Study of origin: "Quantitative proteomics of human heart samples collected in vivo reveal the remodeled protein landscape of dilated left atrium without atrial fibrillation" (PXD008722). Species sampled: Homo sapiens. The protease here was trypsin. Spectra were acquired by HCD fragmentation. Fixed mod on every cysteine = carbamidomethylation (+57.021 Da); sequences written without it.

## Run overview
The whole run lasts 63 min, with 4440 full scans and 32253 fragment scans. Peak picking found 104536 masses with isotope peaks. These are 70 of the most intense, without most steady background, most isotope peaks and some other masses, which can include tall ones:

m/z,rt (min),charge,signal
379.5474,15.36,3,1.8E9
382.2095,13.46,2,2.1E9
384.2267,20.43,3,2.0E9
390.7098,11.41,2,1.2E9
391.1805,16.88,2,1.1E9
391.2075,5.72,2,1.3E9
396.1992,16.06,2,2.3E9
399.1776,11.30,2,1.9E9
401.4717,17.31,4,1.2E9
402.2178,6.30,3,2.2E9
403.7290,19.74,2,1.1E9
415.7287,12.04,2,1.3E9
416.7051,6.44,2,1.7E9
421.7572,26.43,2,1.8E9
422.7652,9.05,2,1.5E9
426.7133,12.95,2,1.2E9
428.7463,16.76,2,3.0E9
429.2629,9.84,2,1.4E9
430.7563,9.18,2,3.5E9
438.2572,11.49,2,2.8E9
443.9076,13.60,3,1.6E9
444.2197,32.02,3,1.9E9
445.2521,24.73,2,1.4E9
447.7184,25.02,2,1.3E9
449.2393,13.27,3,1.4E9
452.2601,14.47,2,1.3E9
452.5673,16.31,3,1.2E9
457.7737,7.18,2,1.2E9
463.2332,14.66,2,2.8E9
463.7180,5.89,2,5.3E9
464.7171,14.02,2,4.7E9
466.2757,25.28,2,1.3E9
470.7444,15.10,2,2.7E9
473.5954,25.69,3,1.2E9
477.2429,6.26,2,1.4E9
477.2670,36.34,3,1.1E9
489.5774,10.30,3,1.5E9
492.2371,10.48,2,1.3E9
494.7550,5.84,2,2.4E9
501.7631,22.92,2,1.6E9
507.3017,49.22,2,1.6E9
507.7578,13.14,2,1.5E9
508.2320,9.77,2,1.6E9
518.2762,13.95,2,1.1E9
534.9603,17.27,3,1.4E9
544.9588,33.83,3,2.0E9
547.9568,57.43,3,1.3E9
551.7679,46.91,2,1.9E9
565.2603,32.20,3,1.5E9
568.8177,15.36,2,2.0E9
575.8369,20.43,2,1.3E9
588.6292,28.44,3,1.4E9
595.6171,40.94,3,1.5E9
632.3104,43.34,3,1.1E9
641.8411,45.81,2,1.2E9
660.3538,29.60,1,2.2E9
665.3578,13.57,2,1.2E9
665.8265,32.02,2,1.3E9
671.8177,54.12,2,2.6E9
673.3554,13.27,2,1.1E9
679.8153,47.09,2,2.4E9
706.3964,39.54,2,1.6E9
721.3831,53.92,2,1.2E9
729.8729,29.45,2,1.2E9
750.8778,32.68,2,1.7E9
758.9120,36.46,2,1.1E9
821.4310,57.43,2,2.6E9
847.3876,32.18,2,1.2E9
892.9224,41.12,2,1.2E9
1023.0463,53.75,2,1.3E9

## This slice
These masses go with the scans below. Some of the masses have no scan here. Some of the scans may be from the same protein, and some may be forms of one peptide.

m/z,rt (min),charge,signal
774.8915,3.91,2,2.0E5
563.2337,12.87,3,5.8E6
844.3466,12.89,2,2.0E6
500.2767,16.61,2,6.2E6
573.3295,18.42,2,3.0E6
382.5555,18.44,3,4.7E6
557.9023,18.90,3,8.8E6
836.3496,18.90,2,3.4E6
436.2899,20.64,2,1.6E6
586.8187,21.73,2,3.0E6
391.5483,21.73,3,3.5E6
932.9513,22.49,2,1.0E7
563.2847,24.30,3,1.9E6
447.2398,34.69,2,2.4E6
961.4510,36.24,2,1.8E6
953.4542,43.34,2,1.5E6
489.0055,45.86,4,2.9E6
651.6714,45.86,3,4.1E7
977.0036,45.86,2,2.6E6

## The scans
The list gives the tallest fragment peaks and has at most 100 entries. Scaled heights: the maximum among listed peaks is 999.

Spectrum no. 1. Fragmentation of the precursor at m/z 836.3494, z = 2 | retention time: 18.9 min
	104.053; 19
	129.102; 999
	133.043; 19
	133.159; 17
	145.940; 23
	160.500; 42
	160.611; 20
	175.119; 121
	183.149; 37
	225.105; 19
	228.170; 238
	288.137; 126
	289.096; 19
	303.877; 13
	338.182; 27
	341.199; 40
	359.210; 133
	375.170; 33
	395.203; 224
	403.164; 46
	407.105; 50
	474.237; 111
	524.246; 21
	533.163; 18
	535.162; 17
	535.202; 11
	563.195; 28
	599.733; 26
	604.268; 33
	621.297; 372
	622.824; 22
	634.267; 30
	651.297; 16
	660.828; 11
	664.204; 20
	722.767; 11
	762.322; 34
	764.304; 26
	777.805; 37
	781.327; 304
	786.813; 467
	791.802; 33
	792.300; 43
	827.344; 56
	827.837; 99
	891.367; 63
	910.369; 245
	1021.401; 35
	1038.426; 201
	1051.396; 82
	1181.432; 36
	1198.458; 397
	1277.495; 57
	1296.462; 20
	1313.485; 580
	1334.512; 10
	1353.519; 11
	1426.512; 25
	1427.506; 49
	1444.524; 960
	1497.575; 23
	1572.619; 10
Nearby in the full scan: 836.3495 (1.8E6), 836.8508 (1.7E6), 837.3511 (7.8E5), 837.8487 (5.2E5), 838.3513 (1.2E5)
Best match: VKMDCQECPEGYR (almost certain, 99%)
Marked peaks: {"104.053": "imm(M)", "133.043": "imm(C(cam))", "175.119": "y1", "228.170": "b2", "289.096": "int CQ", "338.182": "y2", "341.199": "b3-H2O", "359.210": "b3", "375.170": "int KMD", "395.203": "y3", "407.105": "int MDC", "474.237": "b4", "524.246": "y4", "533.163": "int DCQE", "535.162": "int MDCQ", "535.202": "int KMDC", "599.733": "y9 2+", "604.268": "y5-NH3", "621.297": "y5", "634.267": "b5", "722.767": "y11 2+", "762.322": "b6", "764.304": "y6-NH3", "777.805": "y12-H2O 2+", "781.327": "y6", "786.813": "y12 2+", "827.344": "precursor-H2O 2+", "827.837": "precursor-NH3 2+", "891.367": "b7", "910.369": "y7", "1021.401": "y8-NH3", "1038.426": "y8", "1051.396": "b8", "1181.432": "y9-NH3", "1198.458": "y9", "1277.495": "b10", "1296.462": "y10-NH3", "1313.485": "y10", "1334.512": "b11", "1426.512": "y11-H2O", "1427.506": "y11-NH3", "1444.524": "y11", "1497.575": "b12", "1572.619": "y12"}

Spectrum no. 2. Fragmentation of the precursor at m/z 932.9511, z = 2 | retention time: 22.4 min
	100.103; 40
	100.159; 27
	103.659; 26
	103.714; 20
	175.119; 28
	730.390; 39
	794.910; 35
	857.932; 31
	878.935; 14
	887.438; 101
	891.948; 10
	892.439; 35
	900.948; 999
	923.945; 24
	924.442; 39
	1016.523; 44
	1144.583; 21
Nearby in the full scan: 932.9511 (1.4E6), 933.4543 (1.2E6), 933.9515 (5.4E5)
Best match: M[Oxidation]EEANIQPNRVTYQR (about even, 60%)
Marked peaks: {"175.119": "y1", "730.390": "y12 2+", "794.910": "y13 2+", "900.948": "precursor-CH4SO 2+", "923.945": "precursor-H2O 2+", "924.442": "precursor-NH3 2+", "1016.523": "y8-NH3", "1144.583": "y9-NH3"}

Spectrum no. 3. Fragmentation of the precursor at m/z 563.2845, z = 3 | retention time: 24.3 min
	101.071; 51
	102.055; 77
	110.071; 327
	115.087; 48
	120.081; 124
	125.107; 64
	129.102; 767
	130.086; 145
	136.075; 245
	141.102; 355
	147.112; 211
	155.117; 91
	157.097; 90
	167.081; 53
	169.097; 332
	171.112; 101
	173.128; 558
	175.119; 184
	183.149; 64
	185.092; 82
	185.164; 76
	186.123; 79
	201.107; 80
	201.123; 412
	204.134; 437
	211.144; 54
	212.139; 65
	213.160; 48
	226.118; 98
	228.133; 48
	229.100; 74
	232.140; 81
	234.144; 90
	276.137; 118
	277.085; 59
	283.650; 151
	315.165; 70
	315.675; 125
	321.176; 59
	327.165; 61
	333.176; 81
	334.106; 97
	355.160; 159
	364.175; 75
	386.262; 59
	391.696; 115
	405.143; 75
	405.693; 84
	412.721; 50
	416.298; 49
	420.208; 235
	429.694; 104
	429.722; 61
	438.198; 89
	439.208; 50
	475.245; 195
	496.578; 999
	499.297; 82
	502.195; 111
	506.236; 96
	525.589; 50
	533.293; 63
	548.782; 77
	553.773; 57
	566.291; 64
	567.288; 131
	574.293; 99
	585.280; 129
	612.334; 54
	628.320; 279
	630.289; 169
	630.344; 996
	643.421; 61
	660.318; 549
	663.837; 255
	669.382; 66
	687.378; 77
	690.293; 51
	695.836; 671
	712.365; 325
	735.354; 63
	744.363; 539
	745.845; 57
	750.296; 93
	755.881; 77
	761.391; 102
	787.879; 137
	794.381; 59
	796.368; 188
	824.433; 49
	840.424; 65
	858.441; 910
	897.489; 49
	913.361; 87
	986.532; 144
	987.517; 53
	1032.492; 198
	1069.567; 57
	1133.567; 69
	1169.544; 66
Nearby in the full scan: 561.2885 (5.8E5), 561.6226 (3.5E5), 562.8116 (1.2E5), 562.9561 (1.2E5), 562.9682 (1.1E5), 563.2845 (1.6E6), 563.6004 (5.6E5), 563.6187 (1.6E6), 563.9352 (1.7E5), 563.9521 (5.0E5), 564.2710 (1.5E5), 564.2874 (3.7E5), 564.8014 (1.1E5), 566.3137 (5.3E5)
Best match: LSPAGEM[Oxidation]KPMPLSEGK (almost certain, 99%)
Marked peaks: {"102.055": "imm(E)", "129.102": "y1-H2O", "130.086": "y1-NH3", "141.102": "int PA-CO", "147.112": "y1", "157.097": "int SP-CO", "167.081": "int SP-H2O", "169.097": "int PA", "173.128": "a2", "183.149": "int PL-CO", "185.092": "int SP", "186.123": "y2-H2O", "201.107": "int PM-CO", "201.123": "b2", "204.134": "y2", "211.144": "int PL", "226.118": "int PAG", "229.100": "int PM", "276.137": "int M[Oxidation]K", "277.085": "int EM[Oxidation]", "315.165": "y3-H2O", "315.675": "y6 2+", "333.176": "y3", "334.106": "int GEM[Oxidation]", "355.160": "int PAGE", "405.143": "int AGEM[Oxidation]", "420.208": "y4", "429.722": "y8 2+", "496.578": "y14 3+", "502.195": "int PAGEM[Oxidation]", "525.589": "y15 3+", "533.293": "y5", "567.288": "y10 2+", "612.334": "y6-H2O", "628.320": "y12-CH4SO 2+", "630.289": "int PAGEM[Oxidation]K", "630.344": "y6", "660.318": "y12 2+", "663.837": "y13-CH4SO 2+", "695.836": "y13 2+", "712.365": "y14-CH4SO 2+", "735.354": "y14-H2O 2+", "744.363": "y14 2+", "755.881": "y15-CH4SO 2+", "761.391": "y7", "787.879": "y15 2+", "840.424": "y8-H2O", "858.441": "y8", "986.532": "y9", "1069.567": "y10-CH4SO", "1133.567": "y10"}

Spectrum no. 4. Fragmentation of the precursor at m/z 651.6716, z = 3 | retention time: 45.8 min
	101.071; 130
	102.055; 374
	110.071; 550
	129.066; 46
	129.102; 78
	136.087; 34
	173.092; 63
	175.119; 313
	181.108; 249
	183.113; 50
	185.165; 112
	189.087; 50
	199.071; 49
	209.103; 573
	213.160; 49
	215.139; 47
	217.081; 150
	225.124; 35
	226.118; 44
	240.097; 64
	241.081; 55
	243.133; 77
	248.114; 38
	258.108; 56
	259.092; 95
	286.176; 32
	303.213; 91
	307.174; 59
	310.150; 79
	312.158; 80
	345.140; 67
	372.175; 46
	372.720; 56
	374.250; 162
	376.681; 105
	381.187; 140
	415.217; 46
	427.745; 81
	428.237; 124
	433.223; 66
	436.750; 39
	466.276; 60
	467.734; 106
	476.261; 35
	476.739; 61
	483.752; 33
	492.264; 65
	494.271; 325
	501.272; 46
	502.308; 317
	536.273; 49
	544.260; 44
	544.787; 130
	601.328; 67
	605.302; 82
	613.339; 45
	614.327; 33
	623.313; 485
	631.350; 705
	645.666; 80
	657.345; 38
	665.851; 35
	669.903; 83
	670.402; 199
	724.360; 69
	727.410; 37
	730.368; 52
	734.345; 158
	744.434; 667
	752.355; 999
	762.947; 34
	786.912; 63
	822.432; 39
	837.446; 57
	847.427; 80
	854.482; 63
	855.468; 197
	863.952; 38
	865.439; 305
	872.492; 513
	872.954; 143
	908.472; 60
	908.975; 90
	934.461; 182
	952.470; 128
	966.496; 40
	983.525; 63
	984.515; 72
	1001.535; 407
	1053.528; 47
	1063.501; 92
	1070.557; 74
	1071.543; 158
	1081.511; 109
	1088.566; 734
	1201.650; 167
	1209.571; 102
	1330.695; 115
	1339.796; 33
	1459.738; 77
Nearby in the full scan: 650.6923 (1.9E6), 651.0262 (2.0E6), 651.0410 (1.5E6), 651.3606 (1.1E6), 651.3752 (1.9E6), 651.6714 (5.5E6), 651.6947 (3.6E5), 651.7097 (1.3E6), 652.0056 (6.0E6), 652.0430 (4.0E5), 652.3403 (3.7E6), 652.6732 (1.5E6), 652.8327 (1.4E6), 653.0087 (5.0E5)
Best match: HATALEELSEQLEQAKR (almost certain, 99%)
Marked peaks: {"101.071": "imm(Q)", "102.055": "imm(E)", "110.071": "imm(H)", "173.092": "int AT", "175.119": "y1", "181.108": "a2", "189.087": "int SE-CO", "199.071": "int SE-H2O", "209.103": "b2", "215.139": "int LE-CO", "217.081": "int SE", "225.124": "int LE-H2O", "240.097": "int EQ-H2O", "241.081": "int EE-H2O", "243.133": "int LE", "258.108": "int EQ", "259.092": "int EE", "286.176": "int TAL", "303.213": "y2", "307.174": "y5-H2O 2+", "310.150": "b3", "312.158": "b6 2+", "345.140": "int SEQ", "372.175": "int LEE", "372.720": "y6 2+", "374.250": "y3", "376.681": "b7 2+", "381.187": "b4", "415.217": "int TALE", "427.745": "y7-H2O 2+", "428.237": "y7-NH3 2+", "433.223": "b8 2+", "436.750": "y7 2+", "466.276": "a5", "467.734": "b9-H2O 2+", "476.261": "b5-H2O", "476.739": "b9 2+", "492.264": "y8-H2O 2+", "494.271": "b5", "501.272": "y8 2+", "502.308": "y4", "536.273": "y9-NH3 2+", "544.787": "y9 2+", "601.328": "y10 2+", "613.339": "y5-H2O", "614.327": "y5-NH3", "623.313": "b6", "631.350": "y5", "645.666": "precursor-H2O 3+", "665.851": "y11 2+", "724.360": "a7", "727.410": "y6-NH3", "730.368": "y12 2+", "734.345": "b7-H2O", "744.434": "y6", "752.355": "b7", "786.912": "y13 2+", "822.432": "y14 2+", "837.446": "a8", "847.427": "b8-H2O", "854.482": "y7-H2O", "855.468": "y7-NH3", "863.952": "y15-H2O 2+", "865.439": "b8", "872.492": "y7", "872.954": "y15 2+", "908.472": "y16 2+", "908.975": "y16 2+ iso1", "934.461": "b9-H2O", "952.470": "b9", "983.525": "y8-H2O", "984.515": "y8-NH3", "1001.535": "y8", "1063.501": "b10-H2O", "1070.557": "y9-H2O", "1071.543": "y9-NH3", "1081.511": "b10", "1088.566": "y9", "1201.650": "y10", "1209.571": "b11", "1330.695": "y11", "1459.738": "y12"}

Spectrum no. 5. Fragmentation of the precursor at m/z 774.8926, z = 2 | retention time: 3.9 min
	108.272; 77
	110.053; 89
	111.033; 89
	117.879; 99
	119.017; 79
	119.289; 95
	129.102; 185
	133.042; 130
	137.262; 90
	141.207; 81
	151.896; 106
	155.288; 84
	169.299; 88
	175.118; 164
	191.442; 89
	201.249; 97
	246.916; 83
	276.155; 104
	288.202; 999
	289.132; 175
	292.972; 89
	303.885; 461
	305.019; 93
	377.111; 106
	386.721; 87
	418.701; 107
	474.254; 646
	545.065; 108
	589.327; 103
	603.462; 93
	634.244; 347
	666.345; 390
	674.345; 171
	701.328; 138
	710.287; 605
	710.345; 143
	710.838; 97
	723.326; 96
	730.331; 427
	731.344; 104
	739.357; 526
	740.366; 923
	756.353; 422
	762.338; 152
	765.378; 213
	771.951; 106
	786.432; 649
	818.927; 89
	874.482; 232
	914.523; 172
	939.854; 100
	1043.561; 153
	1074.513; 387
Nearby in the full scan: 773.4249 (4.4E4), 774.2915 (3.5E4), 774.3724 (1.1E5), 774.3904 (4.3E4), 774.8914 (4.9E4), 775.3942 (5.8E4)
Best match: SECKEKPSKPTEK at M+1 (almost certain, 99%)
Marked peaks: {"129.102": "y1-H2O", "133.042": "imm(C(cam))", "276.155": "y2", "377.111": "b3", "474.254": "y4", "634.244": "b5", "666.345": "y11 2+", "701.328": "b12 2+", "762.338": "b6", "765.378": "precursor-H2O 2+", "786.432": "y7", "914.523": "y8", "1043.561": "y9", "1074.513": "b9"}

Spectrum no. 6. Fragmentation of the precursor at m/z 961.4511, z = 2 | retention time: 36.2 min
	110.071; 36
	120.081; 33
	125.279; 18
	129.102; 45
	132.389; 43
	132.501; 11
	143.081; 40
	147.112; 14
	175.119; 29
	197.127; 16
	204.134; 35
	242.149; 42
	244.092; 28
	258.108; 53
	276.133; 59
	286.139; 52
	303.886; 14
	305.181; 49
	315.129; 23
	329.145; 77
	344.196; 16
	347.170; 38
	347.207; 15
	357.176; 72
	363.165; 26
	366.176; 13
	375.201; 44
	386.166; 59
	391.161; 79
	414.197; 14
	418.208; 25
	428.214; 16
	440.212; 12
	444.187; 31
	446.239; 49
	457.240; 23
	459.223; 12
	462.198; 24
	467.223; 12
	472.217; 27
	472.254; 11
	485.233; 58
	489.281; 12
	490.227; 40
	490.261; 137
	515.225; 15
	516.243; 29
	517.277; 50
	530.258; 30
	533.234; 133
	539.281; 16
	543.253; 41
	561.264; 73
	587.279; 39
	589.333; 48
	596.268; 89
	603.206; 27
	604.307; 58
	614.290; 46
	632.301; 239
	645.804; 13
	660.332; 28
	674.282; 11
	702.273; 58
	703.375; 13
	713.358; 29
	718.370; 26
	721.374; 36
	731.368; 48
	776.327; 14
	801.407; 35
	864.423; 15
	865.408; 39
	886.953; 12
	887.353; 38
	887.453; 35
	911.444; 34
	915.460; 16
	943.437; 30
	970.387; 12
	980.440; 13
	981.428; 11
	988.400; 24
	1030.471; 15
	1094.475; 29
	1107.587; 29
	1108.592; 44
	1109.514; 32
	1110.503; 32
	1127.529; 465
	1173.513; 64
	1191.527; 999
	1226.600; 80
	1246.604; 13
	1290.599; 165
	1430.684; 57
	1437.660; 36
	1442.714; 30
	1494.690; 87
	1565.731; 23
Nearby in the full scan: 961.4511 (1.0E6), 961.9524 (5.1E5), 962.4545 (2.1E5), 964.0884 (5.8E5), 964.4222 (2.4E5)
Best match: AAVDAGFVPNDM[Oxidation]Q[Deamidated]VGQTGK (highly likely, 85%); or AAVDAGFVPN[Deamidated]DM[Oxidation]QVGQTGK (less likely, 10%)
Marked peaks, taking the likeliest candidate: {"120.081": "imm(F)", "129.102": "y1-H2O", "143.081": "b2", "147.112": "y1", "197.127": "int VP", "204.134": "y2", "242.149": "b3", "244.092": "int DAG", "276.133": "int AGF", "286.139": "int AVD", "305.181": "y3", "344.196": "int FVP", "357.176": "b4", "375.201": "int AGFV", "391.161": "int DAGF", "414.197": "int Q[Deamidated]VGQ", "428.214": "b5", "457.240": "a6", "467.223": "b6-H2O", "472.254": "y5-H2O", "485.233": "b6", "490.261": "y5", "589.333": "y6", "596.268": "y11 2+", "603.206": "int PNDM[Oxidation]Q[Deamidated]", "604.307": "a7", "614.290": "b7-H2O", "632.301": "b7", "645.804": "y12 2+", "702.273": "int PNDM[Oxidation]Q[Deamidated]V", "703.375": "a8", "713.358": "b8-H2O", "718.370": "y7", "731.368": "b8", "801.407": "y8-CH4SO", "865.408": "y8", "980.440": "y9", "1030.471": "y10-CH4SO", "1094.475": "y10", "1127.529": "y11-CH4SO", "1173.513": "y11-H2O", "1191.527": "y11", "1226.600": "y12-CH4SO", "1290.599": "y12", "1430.684": "y14-CH4SO", "1437.660": "y13", "1494.690": "y14", "1565.731": "y15"}

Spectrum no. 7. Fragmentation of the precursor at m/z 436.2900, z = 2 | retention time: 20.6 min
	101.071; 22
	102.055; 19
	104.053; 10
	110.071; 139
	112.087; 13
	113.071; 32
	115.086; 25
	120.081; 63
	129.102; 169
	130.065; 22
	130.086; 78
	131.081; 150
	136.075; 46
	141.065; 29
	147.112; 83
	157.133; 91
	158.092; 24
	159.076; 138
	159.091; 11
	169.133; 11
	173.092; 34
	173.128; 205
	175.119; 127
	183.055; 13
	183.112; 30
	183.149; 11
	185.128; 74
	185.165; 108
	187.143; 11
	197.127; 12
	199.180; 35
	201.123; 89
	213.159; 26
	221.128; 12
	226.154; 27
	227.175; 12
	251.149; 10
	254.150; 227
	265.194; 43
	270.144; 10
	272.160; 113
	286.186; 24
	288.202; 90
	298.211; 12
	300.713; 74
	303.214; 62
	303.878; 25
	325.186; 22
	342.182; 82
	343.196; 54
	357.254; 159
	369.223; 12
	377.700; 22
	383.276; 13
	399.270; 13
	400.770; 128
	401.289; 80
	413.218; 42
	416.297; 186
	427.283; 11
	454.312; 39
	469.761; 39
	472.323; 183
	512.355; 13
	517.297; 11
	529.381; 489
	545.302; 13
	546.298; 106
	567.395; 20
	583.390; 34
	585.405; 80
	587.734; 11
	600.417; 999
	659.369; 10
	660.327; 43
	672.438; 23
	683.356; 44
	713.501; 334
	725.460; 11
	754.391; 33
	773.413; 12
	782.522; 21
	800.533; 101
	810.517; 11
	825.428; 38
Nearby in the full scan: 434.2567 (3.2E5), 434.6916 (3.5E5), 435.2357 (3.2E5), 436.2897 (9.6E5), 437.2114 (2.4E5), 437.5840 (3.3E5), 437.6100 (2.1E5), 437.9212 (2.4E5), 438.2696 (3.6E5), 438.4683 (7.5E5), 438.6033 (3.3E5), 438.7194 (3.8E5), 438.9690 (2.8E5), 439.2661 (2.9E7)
Best match: ASLALIRK (almost certain, 99%)
Marked peaks: {"112.087": "imm(R-NH3)", "129.102": "y1-H2O", "130.086": "y1-NH3", "131.081": "a2", "141.065": "b2-H2O", "147.112": "y1", "157.133": "int LA-CO", "159.076": "b2", "173.128": "int SL-CO", "183.112": "int SL-H2O", "185.128": "int LA", "199.180": "int LI-CO", "201.123": "int SL", "227.175": "int LI", "254.150": "b3-H2O", "265.194": "y4 2+", "272.160": "b3", "286.186": "y2-NH3", "298.211": "int LAL", "300.713": "y5 2+", "303.214": "y2", "325.186": "b4-H2O", "343.196": "b4", "357.254": "y6 2+", "383.276": "int LIR", "399.270": "y3-NH3", "400.770": "y7 2+", "416.297": "y3", "427.283": "precursor-H2O 2+", "454.312": "int ALIR", "512.355": "y4-NH3", "529.381": "y4", "583.390": "y5-NH3", "600.417": "y5", "713.501": "y6", "725.460": "b7", "782.522": "y7-H2O", "800.533": "y7"}

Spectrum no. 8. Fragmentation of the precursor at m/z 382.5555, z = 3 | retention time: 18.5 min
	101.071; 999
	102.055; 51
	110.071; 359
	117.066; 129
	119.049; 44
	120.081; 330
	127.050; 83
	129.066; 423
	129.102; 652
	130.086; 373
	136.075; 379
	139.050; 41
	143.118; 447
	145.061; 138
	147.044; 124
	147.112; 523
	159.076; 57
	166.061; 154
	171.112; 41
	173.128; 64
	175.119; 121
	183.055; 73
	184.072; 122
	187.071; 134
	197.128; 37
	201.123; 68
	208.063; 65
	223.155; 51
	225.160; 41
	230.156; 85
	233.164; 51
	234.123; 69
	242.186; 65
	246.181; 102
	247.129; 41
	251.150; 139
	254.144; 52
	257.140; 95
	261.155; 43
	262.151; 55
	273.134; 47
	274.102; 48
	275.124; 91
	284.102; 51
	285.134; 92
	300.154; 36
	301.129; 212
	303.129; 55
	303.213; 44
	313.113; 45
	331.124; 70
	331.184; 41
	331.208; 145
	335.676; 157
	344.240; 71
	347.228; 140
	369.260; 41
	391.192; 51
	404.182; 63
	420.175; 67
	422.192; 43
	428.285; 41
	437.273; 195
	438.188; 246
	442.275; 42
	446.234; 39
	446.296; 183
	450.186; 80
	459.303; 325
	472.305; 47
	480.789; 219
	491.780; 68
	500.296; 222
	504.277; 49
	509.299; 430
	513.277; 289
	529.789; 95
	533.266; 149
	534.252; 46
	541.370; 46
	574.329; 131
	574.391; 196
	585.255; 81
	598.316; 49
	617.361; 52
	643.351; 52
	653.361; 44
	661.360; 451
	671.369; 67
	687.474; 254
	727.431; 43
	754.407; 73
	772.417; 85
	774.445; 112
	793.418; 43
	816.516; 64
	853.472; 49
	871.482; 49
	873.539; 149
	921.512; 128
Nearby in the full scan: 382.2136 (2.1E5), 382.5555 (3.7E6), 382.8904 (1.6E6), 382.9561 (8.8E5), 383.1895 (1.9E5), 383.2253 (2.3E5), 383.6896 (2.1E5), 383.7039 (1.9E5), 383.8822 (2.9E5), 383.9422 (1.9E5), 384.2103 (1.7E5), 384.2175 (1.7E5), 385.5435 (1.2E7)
Best match: GAGSGELKVTVK (almost certain, 99%)
Marked peaks: {"101.071": "a2", "102.055": "imm(E)", "129.066": "b2", "129.102": "y1-H2O", "130.086": "y1-NH3", "147.112": "y1", "246.181": "y2", "274.102": "int SGE", "300.154": "int GEL", "331.124": "int GSGE", "344.240": "y6 2+", "347.228": "y3", "428.285": "y4-H2O", "437.273": "y8 2+", "446.296": "y4", "480.789": "y9 2+", "500.296": "y10-H2O 2+", "509.299": "y10 2+", "574.391": "y5", "687.474": "y6", "816.516": "y7", "873.539": "y8"}

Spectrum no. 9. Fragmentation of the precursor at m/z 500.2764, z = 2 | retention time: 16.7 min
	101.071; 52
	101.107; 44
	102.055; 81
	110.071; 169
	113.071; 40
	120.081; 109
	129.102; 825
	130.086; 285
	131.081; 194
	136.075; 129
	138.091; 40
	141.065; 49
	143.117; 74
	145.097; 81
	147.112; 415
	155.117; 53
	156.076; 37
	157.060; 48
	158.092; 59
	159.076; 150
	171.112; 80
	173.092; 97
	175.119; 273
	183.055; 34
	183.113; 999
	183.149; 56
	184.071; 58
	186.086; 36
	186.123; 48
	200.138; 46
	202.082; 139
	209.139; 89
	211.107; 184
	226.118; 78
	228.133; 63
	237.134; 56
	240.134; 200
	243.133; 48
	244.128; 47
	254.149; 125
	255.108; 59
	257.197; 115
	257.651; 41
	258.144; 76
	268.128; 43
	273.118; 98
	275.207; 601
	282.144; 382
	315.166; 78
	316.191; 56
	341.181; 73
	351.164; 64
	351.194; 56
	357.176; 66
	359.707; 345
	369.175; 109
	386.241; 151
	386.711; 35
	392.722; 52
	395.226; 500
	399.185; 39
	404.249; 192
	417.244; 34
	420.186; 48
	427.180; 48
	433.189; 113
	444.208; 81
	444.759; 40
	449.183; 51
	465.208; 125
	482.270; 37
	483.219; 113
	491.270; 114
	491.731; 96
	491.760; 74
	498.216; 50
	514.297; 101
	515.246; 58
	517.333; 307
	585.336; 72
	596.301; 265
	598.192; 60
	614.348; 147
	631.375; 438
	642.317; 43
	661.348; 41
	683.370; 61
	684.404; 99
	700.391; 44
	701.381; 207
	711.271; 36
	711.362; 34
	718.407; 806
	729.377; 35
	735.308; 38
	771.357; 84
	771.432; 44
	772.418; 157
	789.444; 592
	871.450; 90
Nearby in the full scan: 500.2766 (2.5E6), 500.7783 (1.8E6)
Best match: [Gln->pyro-Glu]-QVASNLEKK (almost certain, 99%)
Marked peaks: {"101.071": "imm(Q)", "101.107": "imm(K)", "102.055": "imm(E)", "129.102": "y1-H2O", "130.086": "y1-NH3", "131.081": "int AS-CO", "141.065": "int AS-H2O", "143.117": "int VA-CO", "147.112": "y1", "159.076": "int AS", "171.112": "int VA", "183.113": "a2", "184.071": "int SN-H2O", "200.138": "int NL-CO", "202.082": "int SN", "211.107": "b2", "228.133": "int NL", "240.134": "int EK-H2O", "243.133": "int LE", "254.149": "a3", "255.108": "int ASN-H2O", "257.197": "y2-H2O", "258.144": "int EK", "273.118": "int ASN", "275.207": "y2", "282.144": "b3", "315.166": "int SNL", "316.191": "y5 2+", "341.181": "a4", "351.164": "b4-H2O", "351.194": "y6-NH3 2+", "357.176": "int NLE", "359.707": "y6 2+", "369.175": "b4", "386.241": "y3-H2O", "386.711": "y7-NH3 2+", "395.226": "y7 2+", "404.249": "y3", "444.208": "int SNLE", "444.759": "y8 2+", "465.208": "b5-H2O", "483.219": "b5", "491.270": "precursor-H2O 2+", "491.760": "precursor-NH3 2+", "517.333": "y4", "596.301": "b6", "614.348": "y5-NH3", "631.375": "y5", "700.391": "y6-H2O", "701.381": "y6-NH3", "718.407": "y6", "771.432": "y7-H2O", "772.418": "y7-NH3", "789.444": "y7"}

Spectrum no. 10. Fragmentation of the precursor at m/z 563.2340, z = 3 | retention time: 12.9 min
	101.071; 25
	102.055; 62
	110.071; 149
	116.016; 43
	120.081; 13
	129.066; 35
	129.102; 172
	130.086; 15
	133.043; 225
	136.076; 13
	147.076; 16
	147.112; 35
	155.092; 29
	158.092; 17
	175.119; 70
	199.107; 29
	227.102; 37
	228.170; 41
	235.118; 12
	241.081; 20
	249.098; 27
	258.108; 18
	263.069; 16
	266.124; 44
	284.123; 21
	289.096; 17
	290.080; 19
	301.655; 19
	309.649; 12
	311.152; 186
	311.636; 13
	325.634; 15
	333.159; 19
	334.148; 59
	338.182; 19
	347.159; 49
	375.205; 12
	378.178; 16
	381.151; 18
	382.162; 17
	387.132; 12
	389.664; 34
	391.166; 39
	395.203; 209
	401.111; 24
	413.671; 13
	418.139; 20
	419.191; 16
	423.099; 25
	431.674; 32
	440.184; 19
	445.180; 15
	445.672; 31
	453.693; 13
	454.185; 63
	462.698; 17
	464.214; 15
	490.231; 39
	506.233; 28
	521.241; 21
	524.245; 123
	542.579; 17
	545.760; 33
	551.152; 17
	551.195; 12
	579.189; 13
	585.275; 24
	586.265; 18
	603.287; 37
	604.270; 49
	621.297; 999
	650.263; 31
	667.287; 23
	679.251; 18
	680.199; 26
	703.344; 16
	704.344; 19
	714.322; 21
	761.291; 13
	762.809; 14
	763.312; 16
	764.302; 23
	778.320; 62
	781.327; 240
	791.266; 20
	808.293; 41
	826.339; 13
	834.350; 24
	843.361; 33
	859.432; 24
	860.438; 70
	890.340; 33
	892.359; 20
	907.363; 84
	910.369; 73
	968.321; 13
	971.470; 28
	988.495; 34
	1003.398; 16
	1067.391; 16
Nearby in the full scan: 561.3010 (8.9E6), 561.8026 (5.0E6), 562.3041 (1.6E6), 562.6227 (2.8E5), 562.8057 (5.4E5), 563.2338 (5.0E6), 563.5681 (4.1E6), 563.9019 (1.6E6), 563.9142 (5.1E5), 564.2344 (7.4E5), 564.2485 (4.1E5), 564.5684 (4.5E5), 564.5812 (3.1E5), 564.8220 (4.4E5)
Relative to scan 1, the neutral mass is about 16.00 Da heavier. The peaks in common include that scan's b2, y1, y2, y3, y4, y5, y6 and y7. Moved by the same mass: scan 1's b3 to 375.205, b4 to 490.231, b5 to 650.263, b6 to 778.320, b7 to 907.363.
Best match: VKM[Oxidation]DCQECPEGYR (almost certain, 98%)
Marked peaks: {"101.071": "imm(Q)", "102.055": "imm(E)", "133.043": "imm(C(cam))", "136.076": "imm(Y)", "158.092": "y1-NH3", "175.119": "y1", "199.107": "int PE-CO", "227.102": "int PE", "228.170": "b2", "258.108": "int QE", "263.069": "int M[Oxidation]D", "284.123": "int PEG", "289.096": "int CQ", "290.080": "int EC", "311.152": "y5 2+", "325.634": "b5 2+", "338.182": "y2", "375.205": "b3", "378.178": "y3-NH3", "381.151": "b6-NH3 2+", "382.162": "y6-H2O 2+", "387.132": "int ECP", "389.664": "b6 2+", "391.166": "y6 2+", "395.203": "y3", "418.139": "int CQE", "423.099": "int M[Oxidation]DC", "445.180": "b7-H2O 2+", "445.672": "b7-NH3 2+", "454.185": "b7 2+", "490.231": "b4", "506.233": "y4-H2O", "524.245": "y4", "551.195": "int KM[Oxidation]DC", "586.265": "b5-CH4SO", "603.287": "y5-H2O", "604.270": "y5-NH3", "621.297": "y5", "650.263": "b5", "714.322": "b6-CH4SO", "761.291": "b6-NH3", "763.312": "y6-H2O", "764.302": "y6-NH3", "778.320": "b6", "781.327": "y6", "843.361": "b7-CH4SO", "890.340": "b7-NH3", "892.359": "y7-H2O", "907.363": "b7", "910.369": "y7", "1003.398": "b8-CH4SO", "1067.391": "b8"}

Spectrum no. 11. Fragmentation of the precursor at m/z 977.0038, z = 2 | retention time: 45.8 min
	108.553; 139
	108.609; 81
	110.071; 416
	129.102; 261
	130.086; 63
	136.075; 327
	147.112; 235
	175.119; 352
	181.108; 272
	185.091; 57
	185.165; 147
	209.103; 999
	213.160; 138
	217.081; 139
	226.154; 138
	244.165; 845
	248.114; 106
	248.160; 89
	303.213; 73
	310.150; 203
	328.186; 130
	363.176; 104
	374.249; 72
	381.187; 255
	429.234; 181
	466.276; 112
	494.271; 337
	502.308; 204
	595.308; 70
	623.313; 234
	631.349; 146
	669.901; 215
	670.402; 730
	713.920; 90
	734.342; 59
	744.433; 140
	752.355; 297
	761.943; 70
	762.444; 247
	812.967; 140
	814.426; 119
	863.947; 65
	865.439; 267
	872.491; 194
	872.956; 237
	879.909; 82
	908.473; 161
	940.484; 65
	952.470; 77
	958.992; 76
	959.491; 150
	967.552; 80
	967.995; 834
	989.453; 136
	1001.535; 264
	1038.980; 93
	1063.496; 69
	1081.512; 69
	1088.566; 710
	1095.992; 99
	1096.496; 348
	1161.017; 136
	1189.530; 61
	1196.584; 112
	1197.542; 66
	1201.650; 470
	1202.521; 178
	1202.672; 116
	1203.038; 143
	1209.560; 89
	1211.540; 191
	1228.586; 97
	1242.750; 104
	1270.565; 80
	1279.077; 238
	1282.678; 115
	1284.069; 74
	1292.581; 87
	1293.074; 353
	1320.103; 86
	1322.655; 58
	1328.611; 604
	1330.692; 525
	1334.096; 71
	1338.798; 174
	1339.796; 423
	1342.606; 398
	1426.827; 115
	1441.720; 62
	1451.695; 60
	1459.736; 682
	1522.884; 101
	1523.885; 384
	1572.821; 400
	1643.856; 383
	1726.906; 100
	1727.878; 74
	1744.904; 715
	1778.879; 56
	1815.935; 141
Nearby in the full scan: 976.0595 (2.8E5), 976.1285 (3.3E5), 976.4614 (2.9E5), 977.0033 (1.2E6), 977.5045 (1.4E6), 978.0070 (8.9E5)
The same neutral mass as scan 4, at another charge and at about the same time. The peaks in common include scan 4's y7, y8, y9, y10, y11, y12, y15 2+ and y16 2+.
Best match: HATALEELSEQLEQAKR (almost certain, 99%)
Marked peaks: {"110.071": "imm(H)", "175.119": "y1", "181.108": "a2", "209.103": "b2", "217.081": "int SE", "303.213": "y2", "310.150": "b3", "363.176": "b4-H2O", "374.249": "y3", "381.187": "b4", "466.276": "a5", "494.271": "b5", "502.308": "y4", "623.313": "b6", "631.349": "y5", "734.342": "b7-H2O", "744.433": "y6", "752.355": "b7", "863.947": "y15-H2O 2+", "865.439": "b8", "872.491": "y7", "872.956": "y15 2+", "908.473": "y16 2+", "952.470": "b9", "967.995": "precursor-H2O 2+", "1001.535": "y8", "1063.496": "b10-H2O", "1081.512": "b10", "1088.566": "y9", "1201.650": "y10", "1209.560": "b11", "1322.655": "b12", "1330.692": "y11", "1441.720": "y12-H2O", "1451.695": "b13", "1459.736": "y12", "1572.821": "y13", "1643.856": "y14", "1726.906": "y15-H2O", "1727.878": "y15-NH3", "1744.904": "y15", "1778.879": "b16", "1815.935": "y16"}

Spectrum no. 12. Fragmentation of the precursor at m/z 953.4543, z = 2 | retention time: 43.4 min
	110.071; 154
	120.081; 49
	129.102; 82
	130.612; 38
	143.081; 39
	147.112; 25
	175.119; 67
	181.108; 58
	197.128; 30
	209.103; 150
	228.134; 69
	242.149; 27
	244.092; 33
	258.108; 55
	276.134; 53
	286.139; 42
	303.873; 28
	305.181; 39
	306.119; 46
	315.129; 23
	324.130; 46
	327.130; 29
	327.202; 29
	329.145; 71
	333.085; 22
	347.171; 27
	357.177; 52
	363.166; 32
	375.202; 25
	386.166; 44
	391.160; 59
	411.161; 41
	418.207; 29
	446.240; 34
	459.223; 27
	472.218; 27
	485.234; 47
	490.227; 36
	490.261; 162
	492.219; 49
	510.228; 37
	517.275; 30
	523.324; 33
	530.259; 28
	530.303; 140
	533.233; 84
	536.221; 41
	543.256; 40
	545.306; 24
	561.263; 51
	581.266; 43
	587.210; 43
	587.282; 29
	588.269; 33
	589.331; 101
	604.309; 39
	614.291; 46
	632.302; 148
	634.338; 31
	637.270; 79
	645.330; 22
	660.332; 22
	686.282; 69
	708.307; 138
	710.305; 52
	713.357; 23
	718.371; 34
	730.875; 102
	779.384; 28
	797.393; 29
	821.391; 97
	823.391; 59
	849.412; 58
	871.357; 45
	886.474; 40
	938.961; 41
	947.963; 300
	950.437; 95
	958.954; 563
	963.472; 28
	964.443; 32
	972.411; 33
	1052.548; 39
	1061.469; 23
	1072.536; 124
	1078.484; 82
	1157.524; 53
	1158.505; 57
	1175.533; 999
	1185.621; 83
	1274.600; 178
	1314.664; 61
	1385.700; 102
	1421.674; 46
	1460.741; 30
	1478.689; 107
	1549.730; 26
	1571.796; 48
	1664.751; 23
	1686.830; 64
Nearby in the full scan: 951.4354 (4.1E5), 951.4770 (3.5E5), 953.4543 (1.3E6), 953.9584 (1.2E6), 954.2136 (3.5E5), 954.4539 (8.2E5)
Relative to scan 6, the neutral mass is about 15.99 Da lighter. The peaks in common include that scan's b4, b6, b7, y1, y3, y5, y6 and y7. Moved by the same mass, divided by the ion's charge: scan 6's y8 to 849.412, y9 to 964.443, y10 to 1078.484, y11 to 1175.533, y11 2+ to 588.269.
Best match: AAVDAGFVPNDMQ[Deamidated]VGQTGK (almost certain, 99%)
Marked peaks: {"120.081": "imm(F)", "129.102": "y1-H2O", "143.081": "b2", "147.112": "y1", "242.149": "b3", "244.092": "int DAG", "276.134": "int AGF", "286.139": "int AVD", "305.181": "y3", "327.130": "int PND", "357.177": "b4", "375.202": "int AGFV", "391.160": "int DAGF", "485.234": "b6", "490.261": "y5", "587.210": "int PNDMQ[Deamidated]", "588.269": "y11 2+", "589.331": "y6", "604.309": "a7", "614.291": "b7-H2O", "632.302": "b7", "686.282": "int PNDMQ[Deamidated]V", "713.357": "b8-H2O", "718.371": "y7", "849.412": "y8", "964.443": "y9", "1078.484": "y10", "1157.524": "y11-H2O", "1158.505": "y11-NH3", "1175.533": "y11", "1274.600": "y12", "1421.674": "y13", "1478.689": "y14", "1549.730": "y15", "1664.751": "y16"}

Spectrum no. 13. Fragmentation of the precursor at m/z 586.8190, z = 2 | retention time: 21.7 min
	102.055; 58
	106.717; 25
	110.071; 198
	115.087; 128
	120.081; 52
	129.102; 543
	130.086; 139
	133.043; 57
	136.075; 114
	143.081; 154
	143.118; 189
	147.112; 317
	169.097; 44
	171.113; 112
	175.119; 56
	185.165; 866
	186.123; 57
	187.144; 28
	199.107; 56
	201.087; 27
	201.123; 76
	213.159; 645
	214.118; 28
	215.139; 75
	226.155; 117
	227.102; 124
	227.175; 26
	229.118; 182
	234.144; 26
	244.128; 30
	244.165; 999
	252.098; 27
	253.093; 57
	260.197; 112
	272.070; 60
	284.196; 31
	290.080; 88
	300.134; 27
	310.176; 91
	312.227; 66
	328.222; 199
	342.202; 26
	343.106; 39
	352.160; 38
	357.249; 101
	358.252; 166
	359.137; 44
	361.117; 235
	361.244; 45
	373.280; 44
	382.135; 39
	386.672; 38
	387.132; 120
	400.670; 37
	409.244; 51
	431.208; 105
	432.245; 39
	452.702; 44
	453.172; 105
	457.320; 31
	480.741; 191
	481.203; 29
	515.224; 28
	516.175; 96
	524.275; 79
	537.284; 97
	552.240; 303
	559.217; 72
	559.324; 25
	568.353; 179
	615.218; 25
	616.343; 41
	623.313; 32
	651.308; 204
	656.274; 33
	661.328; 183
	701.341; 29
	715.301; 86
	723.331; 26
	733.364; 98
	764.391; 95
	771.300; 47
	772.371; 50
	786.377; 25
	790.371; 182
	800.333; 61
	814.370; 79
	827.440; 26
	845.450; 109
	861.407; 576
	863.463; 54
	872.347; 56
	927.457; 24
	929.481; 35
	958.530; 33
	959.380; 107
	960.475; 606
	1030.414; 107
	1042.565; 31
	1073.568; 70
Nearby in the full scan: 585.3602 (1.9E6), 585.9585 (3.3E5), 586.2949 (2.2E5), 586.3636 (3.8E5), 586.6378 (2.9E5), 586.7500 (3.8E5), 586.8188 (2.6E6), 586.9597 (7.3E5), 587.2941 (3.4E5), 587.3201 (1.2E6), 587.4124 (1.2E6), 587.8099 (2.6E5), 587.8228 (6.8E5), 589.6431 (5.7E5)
Best match: VLVAQ[Deamidated]HDVYK (almost certain, 99%)
Marked peaks: {"110.071": "imm(H)", "129.102": "y1-H2O", "130.086": "y1-NH3", "136.075": "imm(Y)", "143.118": "int VA-CO", "147.112": "y1", "171.113": "int VA", "185.165": "a2", "201.087": "int AQ[Deamidated]", "213.159": "b2", "253.093": "int HD", "284.196": "int LVA", "310.176": "y2", "312.227": "b3", "352.160": "int HDV", "382.135": "int Q[Deamidated]HD", "409.244": "y3", "431.208": "y7 2+", "453.172": "int AQ[Deamidated]HD", "480.741": "y8 2+", "481.203": "int Q[Deamidated]HDV", "515.224": "int HDVY", "524.275": "y4", "537.284": "y9 2+", "661.328": "y5", "764.391": "b7", "790.371": "y6", "845.450": "b8-H2O", "861.407": "y7", "863.463": "b8", "960.475": "y8", "1073.568": "y9"}

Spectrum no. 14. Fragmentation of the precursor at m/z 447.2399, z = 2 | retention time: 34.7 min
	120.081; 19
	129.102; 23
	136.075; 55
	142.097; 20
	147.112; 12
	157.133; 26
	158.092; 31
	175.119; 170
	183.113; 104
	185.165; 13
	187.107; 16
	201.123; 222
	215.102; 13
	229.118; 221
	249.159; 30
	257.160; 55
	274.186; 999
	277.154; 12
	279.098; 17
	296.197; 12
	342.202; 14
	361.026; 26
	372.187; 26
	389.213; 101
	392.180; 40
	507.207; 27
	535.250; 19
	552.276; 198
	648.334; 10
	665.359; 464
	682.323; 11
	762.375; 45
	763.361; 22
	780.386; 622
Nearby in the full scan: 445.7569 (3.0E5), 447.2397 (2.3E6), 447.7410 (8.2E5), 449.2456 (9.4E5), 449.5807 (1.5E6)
Best match: IDLYDVR (almost certain, 99%)
Marked peaks: {"136.075": "imm(Y)", "158.092": "y1-NH3", "175.119": "y1", "187.107": "int DV-CO", "201.123": "a2", "215.102": "int DV", "229.118": "b2", "249.159": "int LY-CO", "257.160": "y2-NH3", "274.186": "y2", "277.154": "int LY", "279.098": "int YD", "342.202": "b3", "372.187": "y3-NH3", "389.213": "y3", "392.180": "int DLY", "507.207": "int DLYD", "535.250": "y4-NH3", "552.276": "y4", "648.334": "y5-NH3", "665.359": "y5", "762.375": "y6-H2O", "763.361": "y6-NH3", "780.386": "y6"}

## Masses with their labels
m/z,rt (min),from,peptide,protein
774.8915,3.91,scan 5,SECKEKPSKPTEK at M+1,CAST
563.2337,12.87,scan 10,VKM[Oxidation]DCQECPEGYR,FLNA
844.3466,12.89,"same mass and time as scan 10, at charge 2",VKM[Oxidation]DCQECPEGYR,FLNA
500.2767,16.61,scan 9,[Gln->pyro-Glu]-QVASNLEKK,MYH10
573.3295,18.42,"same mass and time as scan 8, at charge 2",GAGSGELKVTVK,FLNA (or a close relative)
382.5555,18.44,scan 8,GAGSGELKVTVK,FLNA (or a close relative)
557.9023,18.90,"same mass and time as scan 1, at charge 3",VKMDCQECPEGYR,FLNA
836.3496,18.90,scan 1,VKMDCQECPEGYR,FLNA
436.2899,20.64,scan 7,ASLALIRK,HECTD1
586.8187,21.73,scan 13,VLVAQ[Deamidated]HDVYK,ETFA
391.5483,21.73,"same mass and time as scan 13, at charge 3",VLVAQ[Deamidated]HDVYK,ETFA
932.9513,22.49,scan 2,M[Oxidation]EEANIQPNRVTYQR (uncertain),"LRPPRC, if the peptide is right"
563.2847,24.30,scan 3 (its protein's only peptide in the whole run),LSPAGEM[Oxidation]KPMPLSEGK,BCL2L13 (rests on one peptide)
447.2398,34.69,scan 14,IDLYDVR,CACNA2D1 (or a close relative)
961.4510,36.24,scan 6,AAVDAGFVPNDM[Oxidation]Q[Deamidated]VGQTGK (site uncertain),ETFA
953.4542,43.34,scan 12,AAVDAGFVPNDMQ[Deamidated]VGQTGK,ETFA
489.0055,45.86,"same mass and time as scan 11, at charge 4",HATALEELSEQLEQAKR,MYH10
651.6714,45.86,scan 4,HATALEELSEQLEQAKR,MYH10
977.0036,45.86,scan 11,HATALEELSEQLEQAKR,MYH10

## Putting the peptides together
- Scans 1, 8 and 10: 2 peptides of Filamin-A (FLNA, P21333). These scans cover residues 509-520 and 2472-2484 of its 2647 residues. 1 of the peptides could also come from a close relative.
- Scans 4, 9 and 11: 2 peptides of Myosin-10 (MYH10, P35580). These scans cover residues 1201-1217 and 1441-1449 of its 1976 residues.
- Scans 6, 12 and 13: 2 peptides of Electron transfer flavoprotein subunit alpha, mitochondrial (ETFA, P13804). These scans cover residues 76-85 and 250-268 of its 333 residues.